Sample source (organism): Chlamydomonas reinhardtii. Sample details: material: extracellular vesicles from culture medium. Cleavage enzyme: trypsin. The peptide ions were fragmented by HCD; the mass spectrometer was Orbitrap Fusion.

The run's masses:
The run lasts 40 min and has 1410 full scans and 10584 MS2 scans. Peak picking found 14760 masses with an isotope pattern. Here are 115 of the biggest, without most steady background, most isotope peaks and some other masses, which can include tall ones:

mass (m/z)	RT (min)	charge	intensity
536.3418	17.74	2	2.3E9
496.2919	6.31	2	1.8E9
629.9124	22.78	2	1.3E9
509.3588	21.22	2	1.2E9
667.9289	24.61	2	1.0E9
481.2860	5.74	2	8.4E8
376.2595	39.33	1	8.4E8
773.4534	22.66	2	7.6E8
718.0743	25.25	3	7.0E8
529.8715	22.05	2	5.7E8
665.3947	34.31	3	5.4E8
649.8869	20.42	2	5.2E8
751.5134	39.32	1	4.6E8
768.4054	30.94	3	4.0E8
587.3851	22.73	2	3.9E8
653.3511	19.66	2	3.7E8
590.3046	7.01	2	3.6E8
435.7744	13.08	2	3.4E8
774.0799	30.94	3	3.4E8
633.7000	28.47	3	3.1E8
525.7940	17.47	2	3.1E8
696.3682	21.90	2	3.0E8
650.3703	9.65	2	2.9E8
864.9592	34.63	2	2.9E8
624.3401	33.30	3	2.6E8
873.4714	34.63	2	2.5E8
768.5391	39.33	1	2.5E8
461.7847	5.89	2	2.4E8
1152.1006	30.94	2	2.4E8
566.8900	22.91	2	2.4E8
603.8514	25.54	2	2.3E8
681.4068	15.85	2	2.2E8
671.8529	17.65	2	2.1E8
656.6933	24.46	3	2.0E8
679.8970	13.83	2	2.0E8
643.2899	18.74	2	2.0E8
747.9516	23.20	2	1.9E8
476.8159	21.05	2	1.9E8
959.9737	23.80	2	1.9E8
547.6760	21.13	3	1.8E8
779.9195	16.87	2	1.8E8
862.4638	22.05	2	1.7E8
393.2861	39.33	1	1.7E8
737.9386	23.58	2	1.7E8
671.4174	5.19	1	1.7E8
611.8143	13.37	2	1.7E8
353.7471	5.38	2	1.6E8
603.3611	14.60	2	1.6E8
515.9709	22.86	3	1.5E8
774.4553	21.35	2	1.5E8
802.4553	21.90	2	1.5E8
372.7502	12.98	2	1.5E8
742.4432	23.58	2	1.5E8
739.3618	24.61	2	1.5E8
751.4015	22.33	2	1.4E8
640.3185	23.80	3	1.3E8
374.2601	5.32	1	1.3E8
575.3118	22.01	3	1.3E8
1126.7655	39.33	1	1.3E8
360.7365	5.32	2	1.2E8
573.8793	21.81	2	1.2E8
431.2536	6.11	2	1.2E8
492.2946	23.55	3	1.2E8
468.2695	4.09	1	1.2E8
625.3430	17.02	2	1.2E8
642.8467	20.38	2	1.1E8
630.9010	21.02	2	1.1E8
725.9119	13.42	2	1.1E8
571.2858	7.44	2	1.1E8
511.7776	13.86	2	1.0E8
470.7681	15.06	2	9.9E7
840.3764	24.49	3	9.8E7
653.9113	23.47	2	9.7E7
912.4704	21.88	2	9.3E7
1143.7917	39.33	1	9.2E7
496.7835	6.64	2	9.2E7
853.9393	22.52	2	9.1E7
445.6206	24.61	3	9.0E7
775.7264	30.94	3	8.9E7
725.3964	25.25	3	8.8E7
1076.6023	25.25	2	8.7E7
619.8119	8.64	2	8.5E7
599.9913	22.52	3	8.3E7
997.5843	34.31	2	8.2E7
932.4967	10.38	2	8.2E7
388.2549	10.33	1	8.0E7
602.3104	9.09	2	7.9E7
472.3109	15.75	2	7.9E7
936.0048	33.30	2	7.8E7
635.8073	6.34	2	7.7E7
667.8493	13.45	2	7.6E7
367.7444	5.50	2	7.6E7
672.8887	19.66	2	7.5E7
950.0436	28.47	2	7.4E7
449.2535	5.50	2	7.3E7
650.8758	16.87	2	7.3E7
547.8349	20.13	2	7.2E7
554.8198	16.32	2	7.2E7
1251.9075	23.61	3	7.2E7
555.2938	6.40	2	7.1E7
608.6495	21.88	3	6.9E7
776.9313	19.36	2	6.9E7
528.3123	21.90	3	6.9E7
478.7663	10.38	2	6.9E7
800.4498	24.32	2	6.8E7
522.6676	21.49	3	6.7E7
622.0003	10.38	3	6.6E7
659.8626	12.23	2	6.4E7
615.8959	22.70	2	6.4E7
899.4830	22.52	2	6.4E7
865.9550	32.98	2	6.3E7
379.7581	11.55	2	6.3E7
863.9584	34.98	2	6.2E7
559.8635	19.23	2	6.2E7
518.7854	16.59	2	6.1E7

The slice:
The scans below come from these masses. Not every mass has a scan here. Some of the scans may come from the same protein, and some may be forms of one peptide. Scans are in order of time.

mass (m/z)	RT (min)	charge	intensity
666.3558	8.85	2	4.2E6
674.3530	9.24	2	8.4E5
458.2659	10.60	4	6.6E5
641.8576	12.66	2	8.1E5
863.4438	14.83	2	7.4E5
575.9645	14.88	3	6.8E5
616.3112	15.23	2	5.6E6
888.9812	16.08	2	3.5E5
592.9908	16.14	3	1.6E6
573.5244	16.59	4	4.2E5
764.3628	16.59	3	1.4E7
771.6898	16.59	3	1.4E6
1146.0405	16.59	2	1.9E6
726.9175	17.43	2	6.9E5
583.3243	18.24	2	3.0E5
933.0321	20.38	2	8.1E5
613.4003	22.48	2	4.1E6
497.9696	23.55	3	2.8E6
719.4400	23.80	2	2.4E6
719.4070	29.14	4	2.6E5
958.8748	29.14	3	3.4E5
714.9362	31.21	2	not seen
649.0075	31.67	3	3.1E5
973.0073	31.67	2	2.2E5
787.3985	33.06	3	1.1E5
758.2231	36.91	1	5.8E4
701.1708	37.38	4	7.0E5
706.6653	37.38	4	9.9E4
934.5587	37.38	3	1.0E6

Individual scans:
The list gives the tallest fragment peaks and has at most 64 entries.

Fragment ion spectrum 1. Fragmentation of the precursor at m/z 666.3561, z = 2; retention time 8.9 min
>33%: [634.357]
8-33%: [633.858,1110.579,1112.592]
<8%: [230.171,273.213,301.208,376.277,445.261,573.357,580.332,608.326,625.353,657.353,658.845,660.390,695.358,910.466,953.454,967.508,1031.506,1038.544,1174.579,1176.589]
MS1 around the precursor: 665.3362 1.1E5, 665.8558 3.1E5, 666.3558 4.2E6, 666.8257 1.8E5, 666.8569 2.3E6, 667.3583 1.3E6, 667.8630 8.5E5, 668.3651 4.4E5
Assigned peaks:
mz,ion
376.277,y1
580.332,y3
1031.506,y8
301.208,b1
445.261,b3
608.326,b4
695.358,b5
573.357,y4-CH4SO
660.390,y5-CH4SO
967.508,y8-CH4SO
273.213,a1
634.357,prec-CH4SO^2+
657.353,prec-H2O^2+
230.171,cleaved tag
Likeliest peptide: [TMT6plex]-AGSYSGGM[Oxidation]K[TMT6plex] (confidence 0.90)

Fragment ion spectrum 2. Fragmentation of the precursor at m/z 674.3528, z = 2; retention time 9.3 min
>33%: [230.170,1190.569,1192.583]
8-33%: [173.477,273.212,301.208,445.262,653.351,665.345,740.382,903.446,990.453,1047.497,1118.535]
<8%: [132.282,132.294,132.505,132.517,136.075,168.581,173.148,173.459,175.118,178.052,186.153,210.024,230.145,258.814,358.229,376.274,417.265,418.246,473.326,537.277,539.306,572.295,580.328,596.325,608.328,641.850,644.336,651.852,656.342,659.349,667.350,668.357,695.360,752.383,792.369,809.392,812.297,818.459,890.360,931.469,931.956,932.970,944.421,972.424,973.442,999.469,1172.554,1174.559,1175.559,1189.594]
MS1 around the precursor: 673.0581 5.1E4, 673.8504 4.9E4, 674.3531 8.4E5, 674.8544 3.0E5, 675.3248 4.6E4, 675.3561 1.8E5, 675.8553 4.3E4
Against scan 1, this peptide measures about 15.99 Da heavier. Shared peaks include that scan's b1, b3, b4, b5 and y1. Moved by the same mass: that scan's y3 to 596.325, y8 to 1047.497.
Assigned peaks:
mz,ion
376.274,y1
539.306,y2
596.325,y3
653.351,y4
740.382,y5
903.446,y6
1047.497,y8
301.208,b1
358.229,b2
445.262,b3
608.328,b4
695.360,b5
752.383,b6
809.392,b7
972.424,b8
973.442,y7-NH3
273.212,a1
417.265,a3
580.328,a4
665.345,prec-H2O^2+
136.075,Imm-Y
230.170,cleaved tag
Likeliest peptide: [TMT6plex]-AGSYSGGM[Dioxidation]K[TMT6plex] (confidence 0.90)

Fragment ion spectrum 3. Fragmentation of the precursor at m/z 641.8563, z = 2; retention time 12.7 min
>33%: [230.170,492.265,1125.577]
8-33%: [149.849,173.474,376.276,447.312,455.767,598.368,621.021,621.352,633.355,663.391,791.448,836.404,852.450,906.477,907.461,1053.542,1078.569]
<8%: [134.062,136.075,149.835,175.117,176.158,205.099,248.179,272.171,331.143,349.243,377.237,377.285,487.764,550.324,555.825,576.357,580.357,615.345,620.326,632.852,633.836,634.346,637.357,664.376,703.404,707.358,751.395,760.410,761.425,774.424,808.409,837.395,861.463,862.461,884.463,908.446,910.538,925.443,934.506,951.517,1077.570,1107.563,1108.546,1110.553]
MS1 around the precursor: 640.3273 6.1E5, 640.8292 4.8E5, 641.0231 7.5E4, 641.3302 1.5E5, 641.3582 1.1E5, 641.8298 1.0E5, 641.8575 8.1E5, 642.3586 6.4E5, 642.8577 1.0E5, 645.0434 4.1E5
Assigned peaks:
mz,ion
376.276,y1
447.312,y2
576.357,y3
663.391,y4
791.448,y5
906.477,y6
377.237,b1
492.265,b2
620.326,b3
707.358,b4
836.404,b5
774.424,y5-NH3
349.243,a1
808.409,a5
632.852,prec-H2O^2+
230.170,cleaved tag
633.355,prec-H2O^2+ isotope
Likeliest peptide: [TMT6plex]-FDQSEAK[TMT6plex] (confidence 0.99)

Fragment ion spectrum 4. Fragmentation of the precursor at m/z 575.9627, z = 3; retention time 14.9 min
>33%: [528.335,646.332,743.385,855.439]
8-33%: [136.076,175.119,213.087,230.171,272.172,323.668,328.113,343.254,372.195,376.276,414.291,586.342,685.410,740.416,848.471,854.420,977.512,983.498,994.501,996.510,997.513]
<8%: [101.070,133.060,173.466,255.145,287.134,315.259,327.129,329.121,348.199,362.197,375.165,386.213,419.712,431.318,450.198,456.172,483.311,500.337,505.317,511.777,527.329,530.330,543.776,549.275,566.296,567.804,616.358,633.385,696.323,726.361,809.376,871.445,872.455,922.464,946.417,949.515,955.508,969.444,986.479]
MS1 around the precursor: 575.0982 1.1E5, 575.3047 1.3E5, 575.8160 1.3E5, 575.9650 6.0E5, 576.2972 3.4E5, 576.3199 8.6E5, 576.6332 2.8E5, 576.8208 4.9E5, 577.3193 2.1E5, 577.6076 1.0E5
Assigned peaks:
mz,ion
175.119,y1
272.172,y2
386.213,y3
549.275,y4
646.332,y5
323.668,y5^2+
743.385,y6
372.195,y6^2+
871.445,y7
986.479,y8
343.254,b1
414.291,b2
528.335,b3
740.416,b5
855.439,b6
983.498,b7
255.145,y2-NH3
726.361,y6-NH3
854.420,y7-NH3
969.444,y8-NH3
315.259,a1
500.337,a3
955.508,a7
213.087,int(PD)
327.129,int(NPD)
328.113,int(PDD)
375.165,int(PYN)
456.172,int(PDDQ)
101.070,Imm-Q
136.076,Imm-Y
230.171,cleaved tag
872.455,y7 isotope
Likeliest peptide: [TMT6plex]-IANPDDQPPYNPR (confidence 0.99)

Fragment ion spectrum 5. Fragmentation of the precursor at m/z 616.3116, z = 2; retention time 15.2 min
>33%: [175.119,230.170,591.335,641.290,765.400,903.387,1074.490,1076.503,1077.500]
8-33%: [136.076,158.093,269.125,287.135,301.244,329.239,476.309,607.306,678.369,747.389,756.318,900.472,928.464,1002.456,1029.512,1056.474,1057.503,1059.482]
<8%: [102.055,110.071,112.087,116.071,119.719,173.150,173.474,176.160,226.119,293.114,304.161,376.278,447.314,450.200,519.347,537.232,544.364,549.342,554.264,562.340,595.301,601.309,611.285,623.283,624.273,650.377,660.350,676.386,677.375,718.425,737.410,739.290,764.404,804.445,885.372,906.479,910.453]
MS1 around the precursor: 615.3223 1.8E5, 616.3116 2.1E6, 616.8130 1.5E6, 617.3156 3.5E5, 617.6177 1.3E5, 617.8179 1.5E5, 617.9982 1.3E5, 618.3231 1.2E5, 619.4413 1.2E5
Assigned peaks:
mz,ion
175.119,y1
304.161,y2
554.264,y4
641.290,y5
756.318,y6
903.387,y7
329.239,b1
476.309,b2
591.335,b3
678.369,b4
765.400,b5
928.464,b6
1057.503,b7
158.093,y1-NH3
287.135,y2-NH3
450.200,y3-NH3
537.232,y4-NH3
623.283,y5-H2O
739.290,y6-NH3
885.372,y7-H2O
747.389,b5-H2O
910.453,b6-H2O
301.244,a1
650.377,a4
737.410,a5
900.472,a6
1029.512,a7
607.306,prec-H2O^2+
293.114,int(YE)
102.055,Imm-E
112.087,Imm-R-NH3
136.076,Imm-Y
230.170,cleaved tag
Likeliest peptide: [TMT6plex]-VFDSSYER (confidence 0.99)

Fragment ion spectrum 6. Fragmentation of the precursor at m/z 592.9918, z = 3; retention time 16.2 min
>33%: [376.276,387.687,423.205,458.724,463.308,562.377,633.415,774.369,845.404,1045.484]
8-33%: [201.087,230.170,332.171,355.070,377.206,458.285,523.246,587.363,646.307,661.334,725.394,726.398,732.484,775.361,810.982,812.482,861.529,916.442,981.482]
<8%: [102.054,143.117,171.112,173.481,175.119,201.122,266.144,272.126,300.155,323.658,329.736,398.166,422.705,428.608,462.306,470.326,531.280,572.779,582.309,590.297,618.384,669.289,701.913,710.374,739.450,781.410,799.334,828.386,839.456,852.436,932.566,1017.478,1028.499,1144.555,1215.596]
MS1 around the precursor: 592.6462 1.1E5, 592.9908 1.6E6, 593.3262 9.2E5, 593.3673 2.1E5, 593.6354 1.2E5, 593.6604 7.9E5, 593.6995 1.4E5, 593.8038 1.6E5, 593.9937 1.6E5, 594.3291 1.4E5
Assigned peaks:
mz,ion
376.276,y1
463.308,y2
562.377,y3
633.415,y4
732.484,y5
861.529,y6
932.566,y7
377.206,b1
531.280,b3
646.307,b4
774.369,b5
845.404,b6
916.442,b7
1045.484,b8
1144.555,b9
1215.596,b10
582.309,b4-CH4SO
710.374,b5-CH4SO
781.410,b6-CH4SO
828.386,b6-NH3
981.482,b8-CH4SO
143.117,int(VA-CO)
171.112,int(VA)
201.087,int(AE)
272.126,int(AAE)
300.155,int(AEV)
398.166,int(PGDQ)
102.054,Imm-E
230.170,cleaved tag
Likeliest peptide: [TMT6plex]-M[Oxidation]PGDQAAEVAVSK[TMT6plex] (confidence 0.99)

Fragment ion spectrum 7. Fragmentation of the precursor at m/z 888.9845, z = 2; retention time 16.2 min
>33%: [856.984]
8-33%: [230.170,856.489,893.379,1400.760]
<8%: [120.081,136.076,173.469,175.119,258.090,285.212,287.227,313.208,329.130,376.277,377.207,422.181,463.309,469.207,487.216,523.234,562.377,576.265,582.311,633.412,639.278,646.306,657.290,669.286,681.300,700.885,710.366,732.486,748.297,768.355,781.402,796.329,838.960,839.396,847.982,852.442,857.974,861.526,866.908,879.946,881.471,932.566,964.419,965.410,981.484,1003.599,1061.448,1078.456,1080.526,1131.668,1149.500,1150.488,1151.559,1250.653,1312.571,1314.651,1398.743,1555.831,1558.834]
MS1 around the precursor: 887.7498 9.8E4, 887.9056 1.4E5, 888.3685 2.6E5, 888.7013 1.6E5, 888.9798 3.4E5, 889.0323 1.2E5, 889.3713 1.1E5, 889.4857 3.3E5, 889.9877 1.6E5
Same neutral mass as scan 6, at another charge and at about the same time. The peaks in common include scan 6's b4, y1, y2, y3, y4, y5, y6 and y7.
Assigned peaks:
mz,ion
376.277,y1
463.309,y2
562.377,y3
633.412,y4
732.486,y5
861.526,y6
932.566,y7
1003.599,y8
1131.668,y9
1400.760,y12
700.885,y12^2+
377.207,b1
646.306,b4
1314.651,b11
582.311,b4-CH4SO
710.366,b5-CH4SO
781.402,b6-CH4SO
852.442,b7-CH4SO
981.484,b8-CH4SO
1250.653,b11-CH4SO
856.984,prec-CH4SO^2+
469.207,int(PGDQA)
230.170,cleaved tag
Likeliest peptide: [TMT6plex]-M[Oxidation]PGDQAAEVAVSK[TMT6plex] (confidence 0.99)

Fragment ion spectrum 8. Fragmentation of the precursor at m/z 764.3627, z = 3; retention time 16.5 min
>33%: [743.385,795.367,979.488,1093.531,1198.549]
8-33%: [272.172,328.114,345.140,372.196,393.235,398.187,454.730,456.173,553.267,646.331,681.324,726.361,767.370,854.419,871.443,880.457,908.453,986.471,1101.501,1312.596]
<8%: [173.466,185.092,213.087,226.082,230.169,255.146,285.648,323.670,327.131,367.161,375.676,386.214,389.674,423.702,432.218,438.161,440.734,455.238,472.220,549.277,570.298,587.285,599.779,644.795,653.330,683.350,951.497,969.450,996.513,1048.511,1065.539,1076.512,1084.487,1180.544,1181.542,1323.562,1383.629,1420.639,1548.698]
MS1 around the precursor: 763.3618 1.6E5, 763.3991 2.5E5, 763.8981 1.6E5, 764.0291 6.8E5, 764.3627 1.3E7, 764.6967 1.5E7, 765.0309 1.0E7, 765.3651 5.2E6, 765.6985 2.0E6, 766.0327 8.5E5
Relative to scan 4, this peptide measures about 565.20 Da heavier. The peaks in common include scan 4's y3, y4, y5, y5^2+, y6, y6^2+, y7 and y8. Moved by the same mass: scan 4's b1 to 908.453 (b5 here), b2 to 979.488 (b6 here), b3 to 1093.531 (b7 here), b6 to 1420.639 (b10 here), b7 to 1548.698 (b11 here).
Assigned peaks:
mz,ion
272.172,y2
386.214,y3
549.277,y4
646.331,y5
323.670,y5^2+
743.385,y6
372.196,y6^2+
871.443,y7
986.471,y8
1101.501,y9
1198.549,y10
599.779,y10^2+
1312.596,y11
1383.629,y12
393.235,b1
553.267,b2
681.324,b3
795.367,b4
908.453,b5
979.488,b6
1093.531,b7
1420.639,b10
1548.698,b11
255.146,y2-NH3
726.361,y6-NH3
854.419,y7-NH3
969.450,y8-NH3
1180.544,y10-H2O
1076.512,b7-NH3
653.330,a3
767.370,a4
880.457,a5
951.497,a6
1065.539,a7
185.092,int(PD-CO)
213.087,int(PD)
327.131,int(NPD)
328.114,int(PDD)
456.173,int(PDDQ)
472.220,int(PPYN)
230.169,cleaved tag
1181.542,y10-H2O isotope
Likeliest peptide: [TMT6plex]-YC[Carbamidomethyl]QNIANPDDQPPYNPR (confidence 0.99)

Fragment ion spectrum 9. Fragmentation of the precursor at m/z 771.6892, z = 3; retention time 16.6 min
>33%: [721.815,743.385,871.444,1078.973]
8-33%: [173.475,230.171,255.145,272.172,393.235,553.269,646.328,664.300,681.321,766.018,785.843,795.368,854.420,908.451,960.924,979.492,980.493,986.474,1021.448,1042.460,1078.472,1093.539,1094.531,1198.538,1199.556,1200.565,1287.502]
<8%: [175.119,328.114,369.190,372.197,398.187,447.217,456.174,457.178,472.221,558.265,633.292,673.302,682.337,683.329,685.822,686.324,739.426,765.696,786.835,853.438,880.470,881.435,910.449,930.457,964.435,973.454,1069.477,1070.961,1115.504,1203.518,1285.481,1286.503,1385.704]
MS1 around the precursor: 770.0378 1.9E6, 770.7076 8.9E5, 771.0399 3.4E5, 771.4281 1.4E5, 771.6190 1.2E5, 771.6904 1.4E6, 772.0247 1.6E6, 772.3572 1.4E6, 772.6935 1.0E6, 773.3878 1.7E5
Compared with scan 8, this peptide measures about 21.98 Da heavier. The peaks in common include scan 8's b6, b7, y2, y5, y6, y6^2+, y7 and y8.
Assigned peaks:
mz,ion
175.119,y1
272.172,y2
646.328,y5
743.385,y6
372.197,y6^2+
871.444,y7
986.474,y8
960.924,y16^2+
393.235,b1
553.269,b2
681.321,b3
795.368,b4
908.451,b5
979.492,b6
1093.539,b7
255.145,y2-NH3
369.190,y3-NH3
854.420,y7-NH3
1203.518,y10-NH3
664.300,b3-NH3
766.018,prec-NH3^3+
472.221,int(PPYN)
230.171,cleaved tag
980.493,b6 isotope
Likeliest peptide: [TMT6plex]-YC[Carbamidomethyl]QNIANPDDQPPYNPR, carrying a sodium ion in place of a proton (+21.982 Da) at an undetermined site (confidence 0.90)

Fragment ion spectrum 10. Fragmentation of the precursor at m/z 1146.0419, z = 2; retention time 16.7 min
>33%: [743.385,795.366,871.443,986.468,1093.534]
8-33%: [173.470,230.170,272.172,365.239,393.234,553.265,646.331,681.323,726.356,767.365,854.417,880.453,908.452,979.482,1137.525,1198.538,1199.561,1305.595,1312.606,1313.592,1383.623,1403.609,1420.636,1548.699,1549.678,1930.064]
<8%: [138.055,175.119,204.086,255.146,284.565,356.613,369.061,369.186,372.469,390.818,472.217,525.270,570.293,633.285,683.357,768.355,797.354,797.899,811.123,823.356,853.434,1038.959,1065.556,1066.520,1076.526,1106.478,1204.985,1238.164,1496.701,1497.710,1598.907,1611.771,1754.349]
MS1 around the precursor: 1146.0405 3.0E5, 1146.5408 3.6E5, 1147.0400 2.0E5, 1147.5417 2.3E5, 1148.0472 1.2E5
Same neutral mass as scan 8, at another charge and at about the same time. The peaks in common include that scan's y2, y5, y6, y7, y8, y10, y11 and y12.
Assigned peaks:
mz,ion
175.119,y1
272.172,y2
646.331,y5
743.385,y6
871.443,y7
986.468,y8
1198.538,y10
1312.606,y11
1383.623,y12
1496.701,y13
393.234,b1
553.265,b2
681.323,b3
795.366,b4
908.452,b5
979.482,b6
1093.534,b7
1305.595,b9
1420.636,b10
1548.699,b11
255.146,y2-NH3
369.186,y3-NH3
726.356,y6-NH3
854.417,y7-NH3
1403.609,b10-NH3
365.239,a1
525.270,a2
880.453,a5
1137.525,prec-NH3^2+
472.217,int(PPYN)
230.170,cleaved tag
1497.710,y13 isotope
Likeliest peptide: [TMT6plex]-YC[Carbamidomethyl]QNIANPDDQPPYNPR (confidence 0.99)

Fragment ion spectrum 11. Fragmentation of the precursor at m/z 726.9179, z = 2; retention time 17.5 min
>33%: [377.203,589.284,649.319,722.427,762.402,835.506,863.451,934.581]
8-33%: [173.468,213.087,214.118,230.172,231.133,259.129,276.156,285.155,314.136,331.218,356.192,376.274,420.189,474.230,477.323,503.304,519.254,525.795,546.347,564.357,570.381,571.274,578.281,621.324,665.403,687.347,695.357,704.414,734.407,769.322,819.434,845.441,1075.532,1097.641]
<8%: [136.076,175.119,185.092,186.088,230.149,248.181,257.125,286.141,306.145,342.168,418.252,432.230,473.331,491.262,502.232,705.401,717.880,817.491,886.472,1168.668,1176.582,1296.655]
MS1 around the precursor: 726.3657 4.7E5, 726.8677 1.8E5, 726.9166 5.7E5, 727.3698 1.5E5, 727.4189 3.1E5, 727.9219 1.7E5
Assigned peaks:
mz,ion
376.274,y1
477.323,y2
564.357,y3
665.403,y4
722.427,y5
835.506,y6
418.252,y6^2+
934.581,y7
1097.641,y8
1168.668,y9
214.118,b2
285.155,b3
356.192,b4
519.254,b5
546.347,y3-H2O
704.414,y5-H2O
705.401,y5-NH3
817.491,y6-H2O
502.232,b5-NH3
491.262,a5
257.125,int(NAA)
306.145,int(AAY)
420.189,int(NAAY)
136.076,Imm-Y
230.172,cleaved tag
Likeliest peptide: VNAAYVIGTSTK[TMT6plex] (confidence 0.99)

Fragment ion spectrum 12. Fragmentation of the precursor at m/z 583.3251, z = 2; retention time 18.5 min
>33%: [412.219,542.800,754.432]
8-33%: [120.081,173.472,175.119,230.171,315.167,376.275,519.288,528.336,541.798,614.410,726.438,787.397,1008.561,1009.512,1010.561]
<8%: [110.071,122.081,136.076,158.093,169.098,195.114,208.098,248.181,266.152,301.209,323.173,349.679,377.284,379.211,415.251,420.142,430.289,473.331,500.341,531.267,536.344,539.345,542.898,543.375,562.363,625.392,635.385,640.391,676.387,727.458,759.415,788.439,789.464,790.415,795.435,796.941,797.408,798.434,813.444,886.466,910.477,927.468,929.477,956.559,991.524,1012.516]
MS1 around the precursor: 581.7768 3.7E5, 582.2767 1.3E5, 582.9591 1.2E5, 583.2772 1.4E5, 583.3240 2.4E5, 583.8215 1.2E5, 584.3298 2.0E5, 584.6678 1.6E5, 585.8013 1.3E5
Assigned peaks:
mz,ion
315.167,y4
412.219,y5
301.209,b1
415.251,b2
528.336,b3
625.392,b4
754.432,b5
500.341,a3
726.438,a5
266.152,int(PPA)
323.173,int(PPAG)
230.171,cleaved tag
Likeliest peptide: [TMT6plex]-ANLPEPPAGA (confidence 0.99)

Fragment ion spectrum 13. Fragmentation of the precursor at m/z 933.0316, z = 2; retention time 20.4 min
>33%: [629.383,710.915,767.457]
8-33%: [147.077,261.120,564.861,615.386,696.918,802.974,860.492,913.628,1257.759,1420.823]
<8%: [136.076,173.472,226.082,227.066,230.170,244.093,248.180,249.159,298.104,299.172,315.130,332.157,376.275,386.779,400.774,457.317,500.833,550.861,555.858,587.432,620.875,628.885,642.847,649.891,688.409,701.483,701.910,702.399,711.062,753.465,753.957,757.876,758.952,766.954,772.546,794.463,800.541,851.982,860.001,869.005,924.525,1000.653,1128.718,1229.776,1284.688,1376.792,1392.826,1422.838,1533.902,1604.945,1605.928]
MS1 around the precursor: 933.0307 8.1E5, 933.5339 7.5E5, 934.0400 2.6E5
Assigned peaks:
mz,ion
147.077,y1
261.120,y2
332.157,y3
587.432,b1
800.541,b3
913.628,b4
1000.653,b5
1128.718,b6
564.861,b6^2+
1257.759,b7
629.383,b7^2+
1420.823,b8
710.915,b8^2+
1533.902,b9
767.457,b9^2+
1604.945,b10
802.974,b10^2+
860.001,b11^2+
244.093,y2-NH3
315.130,y3-NH3
555.858,b6-H2O^2+
620.875,b7-NH3^2+
701.910,b8-H2O^2+
702.399,b8-NH3^2+
794.463,b10-NH3^2+
772.546,a3
1392.826,a8
924.525,prec-NH3^2+
299.172,int(IAN)
136.076,Imm-Y
230.170,cleaved tag
Likeliest peptide: [TMT6plex]-K[TMT6plex]NVLSQEYIANQ (confidence 0.99)

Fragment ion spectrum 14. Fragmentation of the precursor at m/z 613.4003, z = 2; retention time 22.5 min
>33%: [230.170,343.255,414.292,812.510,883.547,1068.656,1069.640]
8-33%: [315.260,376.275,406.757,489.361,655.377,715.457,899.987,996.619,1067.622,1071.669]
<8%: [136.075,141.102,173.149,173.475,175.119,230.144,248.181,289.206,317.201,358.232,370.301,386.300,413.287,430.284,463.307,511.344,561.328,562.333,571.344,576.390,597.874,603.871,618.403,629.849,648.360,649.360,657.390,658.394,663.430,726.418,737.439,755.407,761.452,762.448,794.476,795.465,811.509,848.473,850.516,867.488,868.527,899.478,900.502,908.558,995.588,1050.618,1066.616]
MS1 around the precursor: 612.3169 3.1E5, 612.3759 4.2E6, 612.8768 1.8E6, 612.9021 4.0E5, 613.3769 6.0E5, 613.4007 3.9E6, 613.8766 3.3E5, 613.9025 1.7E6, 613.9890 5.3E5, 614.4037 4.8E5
Assigned peaks:
mz,ion
376.275,y1
489.361,y2
618.403,y3
715.457,y4
358.232,y4^2+
812.510,y5
406.757,y5^2+
883.547,y6
343.255,b1
414.292,b2
511.344,b3
737.439,b5
850.516,b6
315.260,a1
386.300,a2
230.170,cleaved tag
Likeliest peptide: [TMT6plex]-LAPPELK[TMT6plex] (confidence 0.80); else [TMT6plex]-IAPPELK[TMT6plex] (confidence 0.20)

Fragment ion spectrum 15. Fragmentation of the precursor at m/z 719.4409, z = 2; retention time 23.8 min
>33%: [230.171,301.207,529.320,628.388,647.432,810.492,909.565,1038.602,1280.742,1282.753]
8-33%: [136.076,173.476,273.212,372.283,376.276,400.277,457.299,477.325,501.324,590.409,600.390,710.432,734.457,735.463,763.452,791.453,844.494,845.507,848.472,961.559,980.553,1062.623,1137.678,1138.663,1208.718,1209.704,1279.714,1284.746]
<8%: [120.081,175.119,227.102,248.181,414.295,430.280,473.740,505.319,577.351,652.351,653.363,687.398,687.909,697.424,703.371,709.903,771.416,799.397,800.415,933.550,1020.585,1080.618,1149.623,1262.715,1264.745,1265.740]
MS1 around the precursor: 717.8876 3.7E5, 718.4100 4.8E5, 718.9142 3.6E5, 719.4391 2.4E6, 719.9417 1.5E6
Assigned peaks:
mz,ion
376.276,y1
477.325,y2
590.409,y3
647.432,y4
810.492,y5
909.565,y6
1038.602,y7
1137.678,y8
301.207,b1
400.277,b2
529.320,b3
628.388,b4
791.453,b5
848.472,b6
961.559,b7
1020.585,y7-H2O
273.212,a1
372.283,a2
501.324,a3
600.390,a4
763.452,a5
710.432,prec-H2O^2+
136.076,Imm-Y
230.171,cleaved tag
Likeliest peptide: [TMT6plex]-AVEVYGLTK[TMT6plex] (confidence 0.99)

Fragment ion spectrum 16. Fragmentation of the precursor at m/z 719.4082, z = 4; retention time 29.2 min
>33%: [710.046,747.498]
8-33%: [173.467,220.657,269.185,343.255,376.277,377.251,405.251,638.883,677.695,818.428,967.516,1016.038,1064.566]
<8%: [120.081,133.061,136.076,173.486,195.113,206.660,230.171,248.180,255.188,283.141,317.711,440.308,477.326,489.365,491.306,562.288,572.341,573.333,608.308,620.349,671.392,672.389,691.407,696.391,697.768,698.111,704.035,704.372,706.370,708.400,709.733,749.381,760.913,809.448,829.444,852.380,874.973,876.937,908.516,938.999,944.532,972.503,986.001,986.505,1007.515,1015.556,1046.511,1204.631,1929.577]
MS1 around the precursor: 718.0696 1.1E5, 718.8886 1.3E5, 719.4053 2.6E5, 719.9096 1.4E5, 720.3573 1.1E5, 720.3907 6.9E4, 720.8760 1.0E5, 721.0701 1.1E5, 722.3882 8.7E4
Assigned peaks:
mz,ion
376.277,y1
491.306,y2
620.349,y3
638.883,y7^2+
696.391,y8^2+
760.913,y9^2+
818.428,y10^2+
874.973,y11^2+
938.999,y12^2+
967.516,y13^2+
1016.038,y14^2+
677.695,y14^3+
1064.566,y15^2+
710.046,y15^3+
343.255,b1
440.308,b2
747.498,b5
1007.515,y14-NH3^2+
195.113,int(PP)
283.141,int(PGQ)
405.251,int(PPPI)
608.308,int(PPGQLD)
230.171,cleaved tag
Likeliest peptide: [TMT6plex]-LPPPIPPGQLDEDVK[TMT6plex]AEEDK[TMT6plex] (confidence 0.99)

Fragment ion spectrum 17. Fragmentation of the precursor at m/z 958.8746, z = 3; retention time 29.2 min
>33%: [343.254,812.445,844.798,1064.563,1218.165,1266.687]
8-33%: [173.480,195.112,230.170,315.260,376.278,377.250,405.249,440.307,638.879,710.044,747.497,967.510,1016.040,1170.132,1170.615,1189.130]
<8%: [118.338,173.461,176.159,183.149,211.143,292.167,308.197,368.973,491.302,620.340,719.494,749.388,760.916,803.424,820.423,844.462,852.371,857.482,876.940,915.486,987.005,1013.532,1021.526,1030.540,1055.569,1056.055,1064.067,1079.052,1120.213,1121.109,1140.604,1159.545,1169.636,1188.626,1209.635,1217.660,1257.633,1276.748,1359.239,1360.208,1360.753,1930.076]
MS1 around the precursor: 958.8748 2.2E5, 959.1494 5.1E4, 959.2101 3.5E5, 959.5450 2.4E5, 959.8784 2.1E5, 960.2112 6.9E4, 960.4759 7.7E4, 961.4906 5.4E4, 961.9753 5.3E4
Same neutral mass as scan 16, in a different charge state and at about the same time. Shared peaks include scan 16's y1, y2, y3, y7^2+, y9^2+, y13^2+, y14^2+ and y15^2+.
Assigned peaks:
mz,ion
376.278,y1
491.302,y2
620.340,y3
749.388,y4
820.423,y5
1276.748,y7
638.879,y7^2+
760.916,y9^2+
967.510,y13^2+
1016.040,y14^2+
1064.563,y15^2+
1121.109,y16^2+
1169.636,y17^2+
1218.165,y18^2+
812.445,y18^3+
1266.687,y19^2+
844.798,y19^3+
343.254,b1
440.307,b2
747.497,b5
1055.569,y15-H2O^2+
1056.055,y15-NH3^2+
1209.635,y18-NH3^2+
315.260,a1
183.149,int(PI-CO)
195.112,int(PP)
211.143,int(PI)
292.167,int(PPP)
308.197,int(PPI)
405.249,int(PPPI)
230.170,cleaved tag
1170.132,y17^2+ isotope
Likeliest peptide: [TMT6plex]-LPPPIPPGQLDEDVK[TMT6plex]AEEDK[TMT6plex] (confidence 0.99)

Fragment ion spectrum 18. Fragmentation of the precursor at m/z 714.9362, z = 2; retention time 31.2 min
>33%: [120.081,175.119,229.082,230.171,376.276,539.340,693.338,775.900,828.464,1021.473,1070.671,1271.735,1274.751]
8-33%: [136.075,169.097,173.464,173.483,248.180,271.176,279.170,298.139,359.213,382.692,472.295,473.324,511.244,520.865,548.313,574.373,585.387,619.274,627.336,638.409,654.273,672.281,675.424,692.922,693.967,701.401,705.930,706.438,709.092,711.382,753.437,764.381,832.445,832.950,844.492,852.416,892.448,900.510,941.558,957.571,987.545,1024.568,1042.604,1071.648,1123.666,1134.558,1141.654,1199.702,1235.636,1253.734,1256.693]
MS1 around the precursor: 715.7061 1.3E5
Assigned peaks:
mz,ion
175.119,y1
844.492,y7
957.571,y8
1070.671,y9
359.213,b1
472.295,b2
585.387,b3
828.464,b5
941.558,b6
1042.604,b7
1141.654,b8
271.176,y2-NH3
1024.568,b7-H2O
1123.666,b8-H2O
705.930,prec-H2O^2+
230.171,cleaved tag
706.438,prec-H2O^2+ isotope
Likeliest peptide: [TMT6plex]-ELIENLTVLR (confidence 0.99)

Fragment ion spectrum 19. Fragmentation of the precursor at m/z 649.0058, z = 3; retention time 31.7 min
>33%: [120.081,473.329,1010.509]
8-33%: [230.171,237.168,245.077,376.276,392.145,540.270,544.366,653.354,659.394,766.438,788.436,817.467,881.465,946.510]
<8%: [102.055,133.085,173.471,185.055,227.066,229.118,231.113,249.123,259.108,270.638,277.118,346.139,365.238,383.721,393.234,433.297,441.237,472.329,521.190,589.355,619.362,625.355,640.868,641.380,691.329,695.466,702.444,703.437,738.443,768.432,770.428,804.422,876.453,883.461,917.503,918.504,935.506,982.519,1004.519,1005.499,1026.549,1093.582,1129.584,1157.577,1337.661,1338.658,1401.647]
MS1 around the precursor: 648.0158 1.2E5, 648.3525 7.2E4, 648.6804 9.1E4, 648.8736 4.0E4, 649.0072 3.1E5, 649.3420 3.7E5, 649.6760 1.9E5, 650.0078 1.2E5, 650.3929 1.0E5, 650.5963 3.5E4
Assigned peaks:
mz,ion
376.276,y1
473.329,y2
237.168,y2^2+
544.366,y3
659.394,y4
788.436,y5
935.506,y6
393.234,b1
540.270,b2
653.354,b3
766.438,b4
881.465,b5
1010.509,b6
1157.577,b7
1401.647,b9
641.380,y4-H2O
770.428,y5-H2O
917.503,y6-H2O
589.355,b3-CH4SO
702.444,b4-CH4SO
817.467,b5-CH4SO
946.510,b6-CH4SO
1093.582,b7-CH4SO
365.238,a1
625.355,a3
738.443,a4
982.519,a6
1129.584,a7
227.066,int(DE-H2O)
229.118,int(LD)
245.077,int(DE)
249.123,int(EF-CO)
259.108,int(EF-H2O)
277.118,int(EF)
392.145,int(DEF)
521.190,int(DEFE)
102.055,Imm-E
120.081,Imm-F
230.171,cleaved tag
Likeliest peptide: [TMT6plex]-YM[Oxidation]LLDEFEDAPK[TMT6plex] (confidence 0.99)

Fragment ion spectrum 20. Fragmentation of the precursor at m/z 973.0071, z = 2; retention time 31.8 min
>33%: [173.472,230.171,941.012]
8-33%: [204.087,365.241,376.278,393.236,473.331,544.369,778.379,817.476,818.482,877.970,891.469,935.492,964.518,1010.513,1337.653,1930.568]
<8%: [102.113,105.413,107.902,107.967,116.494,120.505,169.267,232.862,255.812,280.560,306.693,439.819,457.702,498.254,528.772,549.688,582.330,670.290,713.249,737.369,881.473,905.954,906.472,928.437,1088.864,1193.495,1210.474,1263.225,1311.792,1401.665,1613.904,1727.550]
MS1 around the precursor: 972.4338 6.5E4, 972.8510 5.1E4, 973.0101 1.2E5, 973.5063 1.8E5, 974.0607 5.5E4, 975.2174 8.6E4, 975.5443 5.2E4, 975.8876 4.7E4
The same neutral mass as scan 19, in a different charge state and at about the same time. Shared peaks include scan 19's b1, b5, b6, b9, y1, y2 and y3.
Assigned peaks:
mz,ion
376.278,y1
473.331,y2
544.369,y3
393.236,b1
881.473,b5
1010.513,b6
1401.665,b9
817.476,b5-CH4SO
1337.653,b9-CH4SO
365.241,a1
941.012,prec-CH4SO^2+
230.171,cleaved tag
Likeliest peptide: [TMT6plex]-YM[Oxidation]LLDEFEDAPK[TMT6plex] (confidence 0.99)

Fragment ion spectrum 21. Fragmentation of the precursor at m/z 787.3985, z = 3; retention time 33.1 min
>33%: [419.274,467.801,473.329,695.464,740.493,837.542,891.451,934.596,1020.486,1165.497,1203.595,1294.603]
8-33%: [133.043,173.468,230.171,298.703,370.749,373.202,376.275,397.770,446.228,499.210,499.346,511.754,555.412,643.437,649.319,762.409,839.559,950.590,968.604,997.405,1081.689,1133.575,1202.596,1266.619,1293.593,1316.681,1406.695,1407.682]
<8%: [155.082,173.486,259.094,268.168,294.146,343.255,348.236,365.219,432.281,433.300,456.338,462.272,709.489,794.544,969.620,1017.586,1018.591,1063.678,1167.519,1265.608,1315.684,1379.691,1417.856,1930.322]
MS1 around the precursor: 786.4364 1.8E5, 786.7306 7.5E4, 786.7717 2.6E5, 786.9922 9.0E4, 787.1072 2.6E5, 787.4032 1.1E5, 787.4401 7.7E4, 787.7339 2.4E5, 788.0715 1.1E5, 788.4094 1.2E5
Assigned peaks: -
Likeliest peptide: not identified

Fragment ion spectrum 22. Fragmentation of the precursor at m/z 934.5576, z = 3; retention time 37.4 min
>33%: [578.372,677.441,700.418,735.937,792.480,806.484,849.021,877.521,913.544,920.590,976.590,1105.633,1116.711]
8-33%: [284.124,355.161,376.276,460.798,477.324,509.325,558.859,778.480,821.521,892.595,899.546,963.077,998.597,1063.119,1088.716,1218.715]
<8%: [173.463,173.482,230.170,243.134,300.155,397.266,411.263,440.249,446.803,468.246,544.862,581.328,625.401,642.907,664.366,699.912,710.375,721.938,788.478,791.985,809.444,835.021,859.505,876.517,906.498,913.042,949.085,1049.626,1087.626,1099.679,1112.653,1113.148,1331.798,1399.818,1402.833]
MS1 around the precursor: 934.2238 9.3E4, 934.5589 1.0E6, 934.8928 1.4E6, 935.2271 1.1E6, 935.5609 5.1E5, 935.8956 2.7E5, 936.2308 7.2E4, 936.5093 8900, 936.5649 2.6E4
Assigned peaks:
mz,ion
376.276,y1
477.324,y2
578.372,y3
677.441,y4
806.484,y5
877.521,y6
976.590,y7
1105.633,y8
1218.715,y9
1331.798,y10
1402.833,y11
625.401,b4
821.521,b6
411.263,b6^2+
920.590,b7
460.798,b7^2+
509.325,b8^2+
1116.711,b9
558.859,b9^2+
642.907,b11^2+
1399.818,b12
700.418,b12^2+
735.937,b13^2+
792.480,b14^2+
849.021,b15^2+
913.544,b16^2+
963.077,b17^2+
998.597,b18^2+
1063.119,b19^2+
1112.653,b20^2+
788.478,y5-H2O
859.505,y6-H2O
1087.626,y8-H2O
1099.679,b9-NH3
892.595,a7
1088.716,a9
243.134,int(LE)
284.124,int(PAD)
300.155,int(DAL)
355.161,int(PADA)
468.246,int(PADAL)
581.328,int(PADALL)
230.170,cleaved tag
1113.148,b20^2+ isotope
Likeliest peptide: [TMT6plex]-RAPAPVVPVPADALLEVAEVTTK[TMT6plex] (confidence 0.99)

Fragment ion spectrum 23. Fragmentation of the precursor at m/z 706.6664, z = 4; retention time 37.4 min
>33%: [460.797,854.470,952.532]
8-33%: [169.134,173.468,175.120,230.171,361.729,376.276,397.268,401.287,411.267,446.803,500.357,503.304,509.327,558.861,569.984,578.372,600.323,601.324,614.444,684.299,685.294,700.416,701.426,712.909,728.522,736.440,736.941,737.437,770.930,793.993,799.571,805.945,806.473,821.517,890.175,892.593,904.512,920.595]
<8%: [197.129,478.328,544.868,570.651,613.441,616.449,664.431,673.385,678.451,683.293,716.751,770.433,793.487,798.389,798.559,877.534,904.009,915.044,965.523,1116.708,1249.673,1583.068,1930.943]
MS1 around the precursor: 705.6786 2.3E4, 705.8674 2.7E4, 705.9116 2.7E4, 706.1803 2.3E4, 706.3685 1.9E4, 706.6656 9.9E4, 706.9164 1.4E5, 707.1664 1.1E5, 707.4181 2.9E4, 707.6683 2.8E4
Against scan 22, the neutral mass is about 21.99 Da heavier. Shared peaks include scan 22's b8^2+, b9, b9^2+, b12^2+, y1, y3, y5 and y6.
Assigned peaks:
mz,ion
376.276,y1
578.372,y3
806.473,y5
877.534,y6
712.909,y11^2+
770.433,y12^2+
805.945,y13^2+
854.470,y14^2+
904.009,y15^2+
952.532,y16^2+
361.729,b5^2+
821.517,b6
411.267,b6^2+
920.595,b7
460.797,b7^2+
509.327,b8^2+
1116.708,b9
558.861,b9^2+
700.416,b12^2+
892.593,a7
169.134,int(PV-CO)
197.129,int(PV)
230.171,cleaved tag
770.930,y12^2+ isotope
904.512,y15^2+ isotope
Likeliest peptide: [TMT6plex]-RAPAPVVPVPADALLEVAEVTTK[TMT6plex] + a sodium ion in place of a proton (+21.982 Da) (site open) (confidence 0.90)

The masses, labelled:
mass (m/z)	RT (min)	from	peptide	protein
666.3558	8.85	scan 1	[TMT6plex]-AGSYSGGM[Oxidation]K[TMT6plex]	ABC transporter domain-containing protein (A0A2K3CXF5)
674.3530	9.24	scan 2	[TMT6plex]-AGSYSGGM[Dioxidation]K[TMT6plex]	ABC transporter domain-containing protein (A0A2K3CXF5)
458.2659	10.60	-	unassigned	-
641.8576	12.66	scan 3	[TMT6plex]-FDQSEAK[TMT6plex]	Uncharacterized protein (A8HP90)
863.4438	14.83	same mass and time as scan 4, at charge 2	[TMT6plex]-IANPDDQPPYNPR	ABC transporter domain-containing protein (A0A2K3CXF5)
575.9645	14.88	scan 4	[TMT6plex]-IANPDDQPPYNPR	ABC transporter domain-containing protein (A0A2K3CXF5)
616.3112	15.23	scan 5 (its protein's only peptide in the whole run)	[TMT6plex]-VFDSSYER	peptidylprolyl isomerase (A0A2K3CVF0) (rests on one peptide)
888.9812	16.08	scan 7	[TMT6plex]-M[Oxidation]PGDQAAEVAVSK[TMT6plex]	CrMRP2
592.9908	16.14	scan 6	[TMT6plex]-M[Oxidation]PGDQAAEVAVSK[TMT6plex]	CrMRP2
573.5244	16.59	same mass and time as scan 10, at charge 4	[TMT6plex]-YC[Carbamidomethyl]QNIANPDDQPPYNPR	ABC transporter domain-containing protein (A0A2K3CXF5)
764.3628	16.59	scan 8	[TMT6plex]-YC[Carbamidomethyl]QNIANPDDQPPYNPR	ABC transporter domain-containing protein (A0A2K3CXF5)
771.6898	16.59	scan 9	[TMT6plex]-YC[Carbamidomethyl]QNIANPDDQPPYNPR with a sodium ion in place of a proton (+21.982 Da) (unlocalised)	ABC transporter domain-containing protein (A0A2K3CXF5)
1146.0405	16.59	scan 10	[TMT6plex]-YC[Carbamidomethyl]QNIANPDDQPPYNPR	ABC transporter domain-containing protein (A0A2K3CXF5)
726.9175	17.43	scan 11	VNAAYVIGTSTK[TMT6plex]	Uncharacterized protein (A8HP90)
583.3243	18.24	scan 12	[TMT6plex]-ANLPEPPAGA	ELMO domain-containing protein (A0A2K3CQD2)
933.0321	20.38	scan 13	[TMT6plex]-K[TMT6plex]NVLSQEYIANQ	Uncharacterized protein (A8HP90)
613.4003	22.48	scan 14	[TMT6plex]-LAPPELK[TMT6plex] (I or L uncertain)	ELMO domain-containing protein (A0A2K3CQD2)
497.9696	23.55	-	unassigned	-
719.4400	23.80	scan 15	[TMT6plex]-AVEVYGLTK[TMT6plex]	ABC transporter domain-containing protein (A0A2K3CXF5)
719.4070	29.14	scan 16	[TMT6plex]-LPPPIPPGQLDEDVK[TMT6plex]AEEDK[TMT6plex]	ABC transporter domain-containing protein (A0A2K3CXF5)
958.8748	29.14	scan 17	[TMT6plex]-LPPPIPPGQLDEDVK[TMT6plex]AEEDK[TMT6plex]	ABC transporter domain-containing protein (A0A2K3CXF5)
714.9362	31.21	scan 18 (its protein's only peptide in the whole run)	[TMT6plex]-ELIENLTVLR	Glucose-6-phosphate 1-dehydrogenase (A0A2K3DHV5) (rests on one peptide)
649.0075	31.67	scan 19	[TMT6plex]-YM[Oxidation]LLDEFEDAPK[TMT6plex]	CrMRP2
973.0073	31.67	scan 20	[TMT6plex]-YM[Oxidation]LLDEFEDAPK[TMT6plex]	CrMRP2
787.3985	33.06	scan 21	unassigned	-
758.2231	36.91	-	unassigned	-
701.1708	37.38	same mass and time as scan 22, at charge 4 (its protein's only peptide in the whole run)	[TMT6plex]-RAPAPVVPVPADALLEVAEVTTK[TMT6plex]	C2H2-type domain-containing protein (A8J2L0) (rests on one peptide)
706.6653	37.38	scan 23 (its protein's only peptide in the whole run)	[TMT6plex]-RAPAPVVPVPADALLEVAEVTTK[TMT6plex] with a sodium ion in place of a proton (+21.982 Da); the site is not settled	C2H2-type domain-containing protein (A8J2L0) (rests on one peptide)
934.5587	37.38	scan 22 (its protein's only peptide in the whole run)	[TMT6plex]-RAPAPVVPVPADALLEVAEVTTK[TMT6plex]	C2H2-type domain-containing protein (A8J2L0) (rests on one peptide)

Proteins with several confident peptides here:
- Scans 1, 2, 4, 8, 9, 10, 15, 16 and 17: 5 peptides of ABC transporter domain-containing protein (CHLRE_14g613950v5, A0A2K3CXF5). These scans cover residues 426-442, 531-550, 580-588 and 648-656 of its 1022 residues.
- Scans 3, 11 and 13: 3 peptides of Uncharacterized protein (CHLRE_01g011000v5, A8HP90). These scans cover residues 126-137 and 169-187 of its 223 residues.
- Scans 6, 7, 19 and 20: 2 peptides of Putative ABC transporter (CrMRP2, Q50JT7). These scans cover residues 56-68 and 403-414 of its 1416 residues.
- Scans 12 and 14: 2 peptides of ELMO domain-containing protein (CHLRE_17g722100v5, A0A2K3CQD2). These scans cover residues 658-664 and 851-860 of its 860 residues.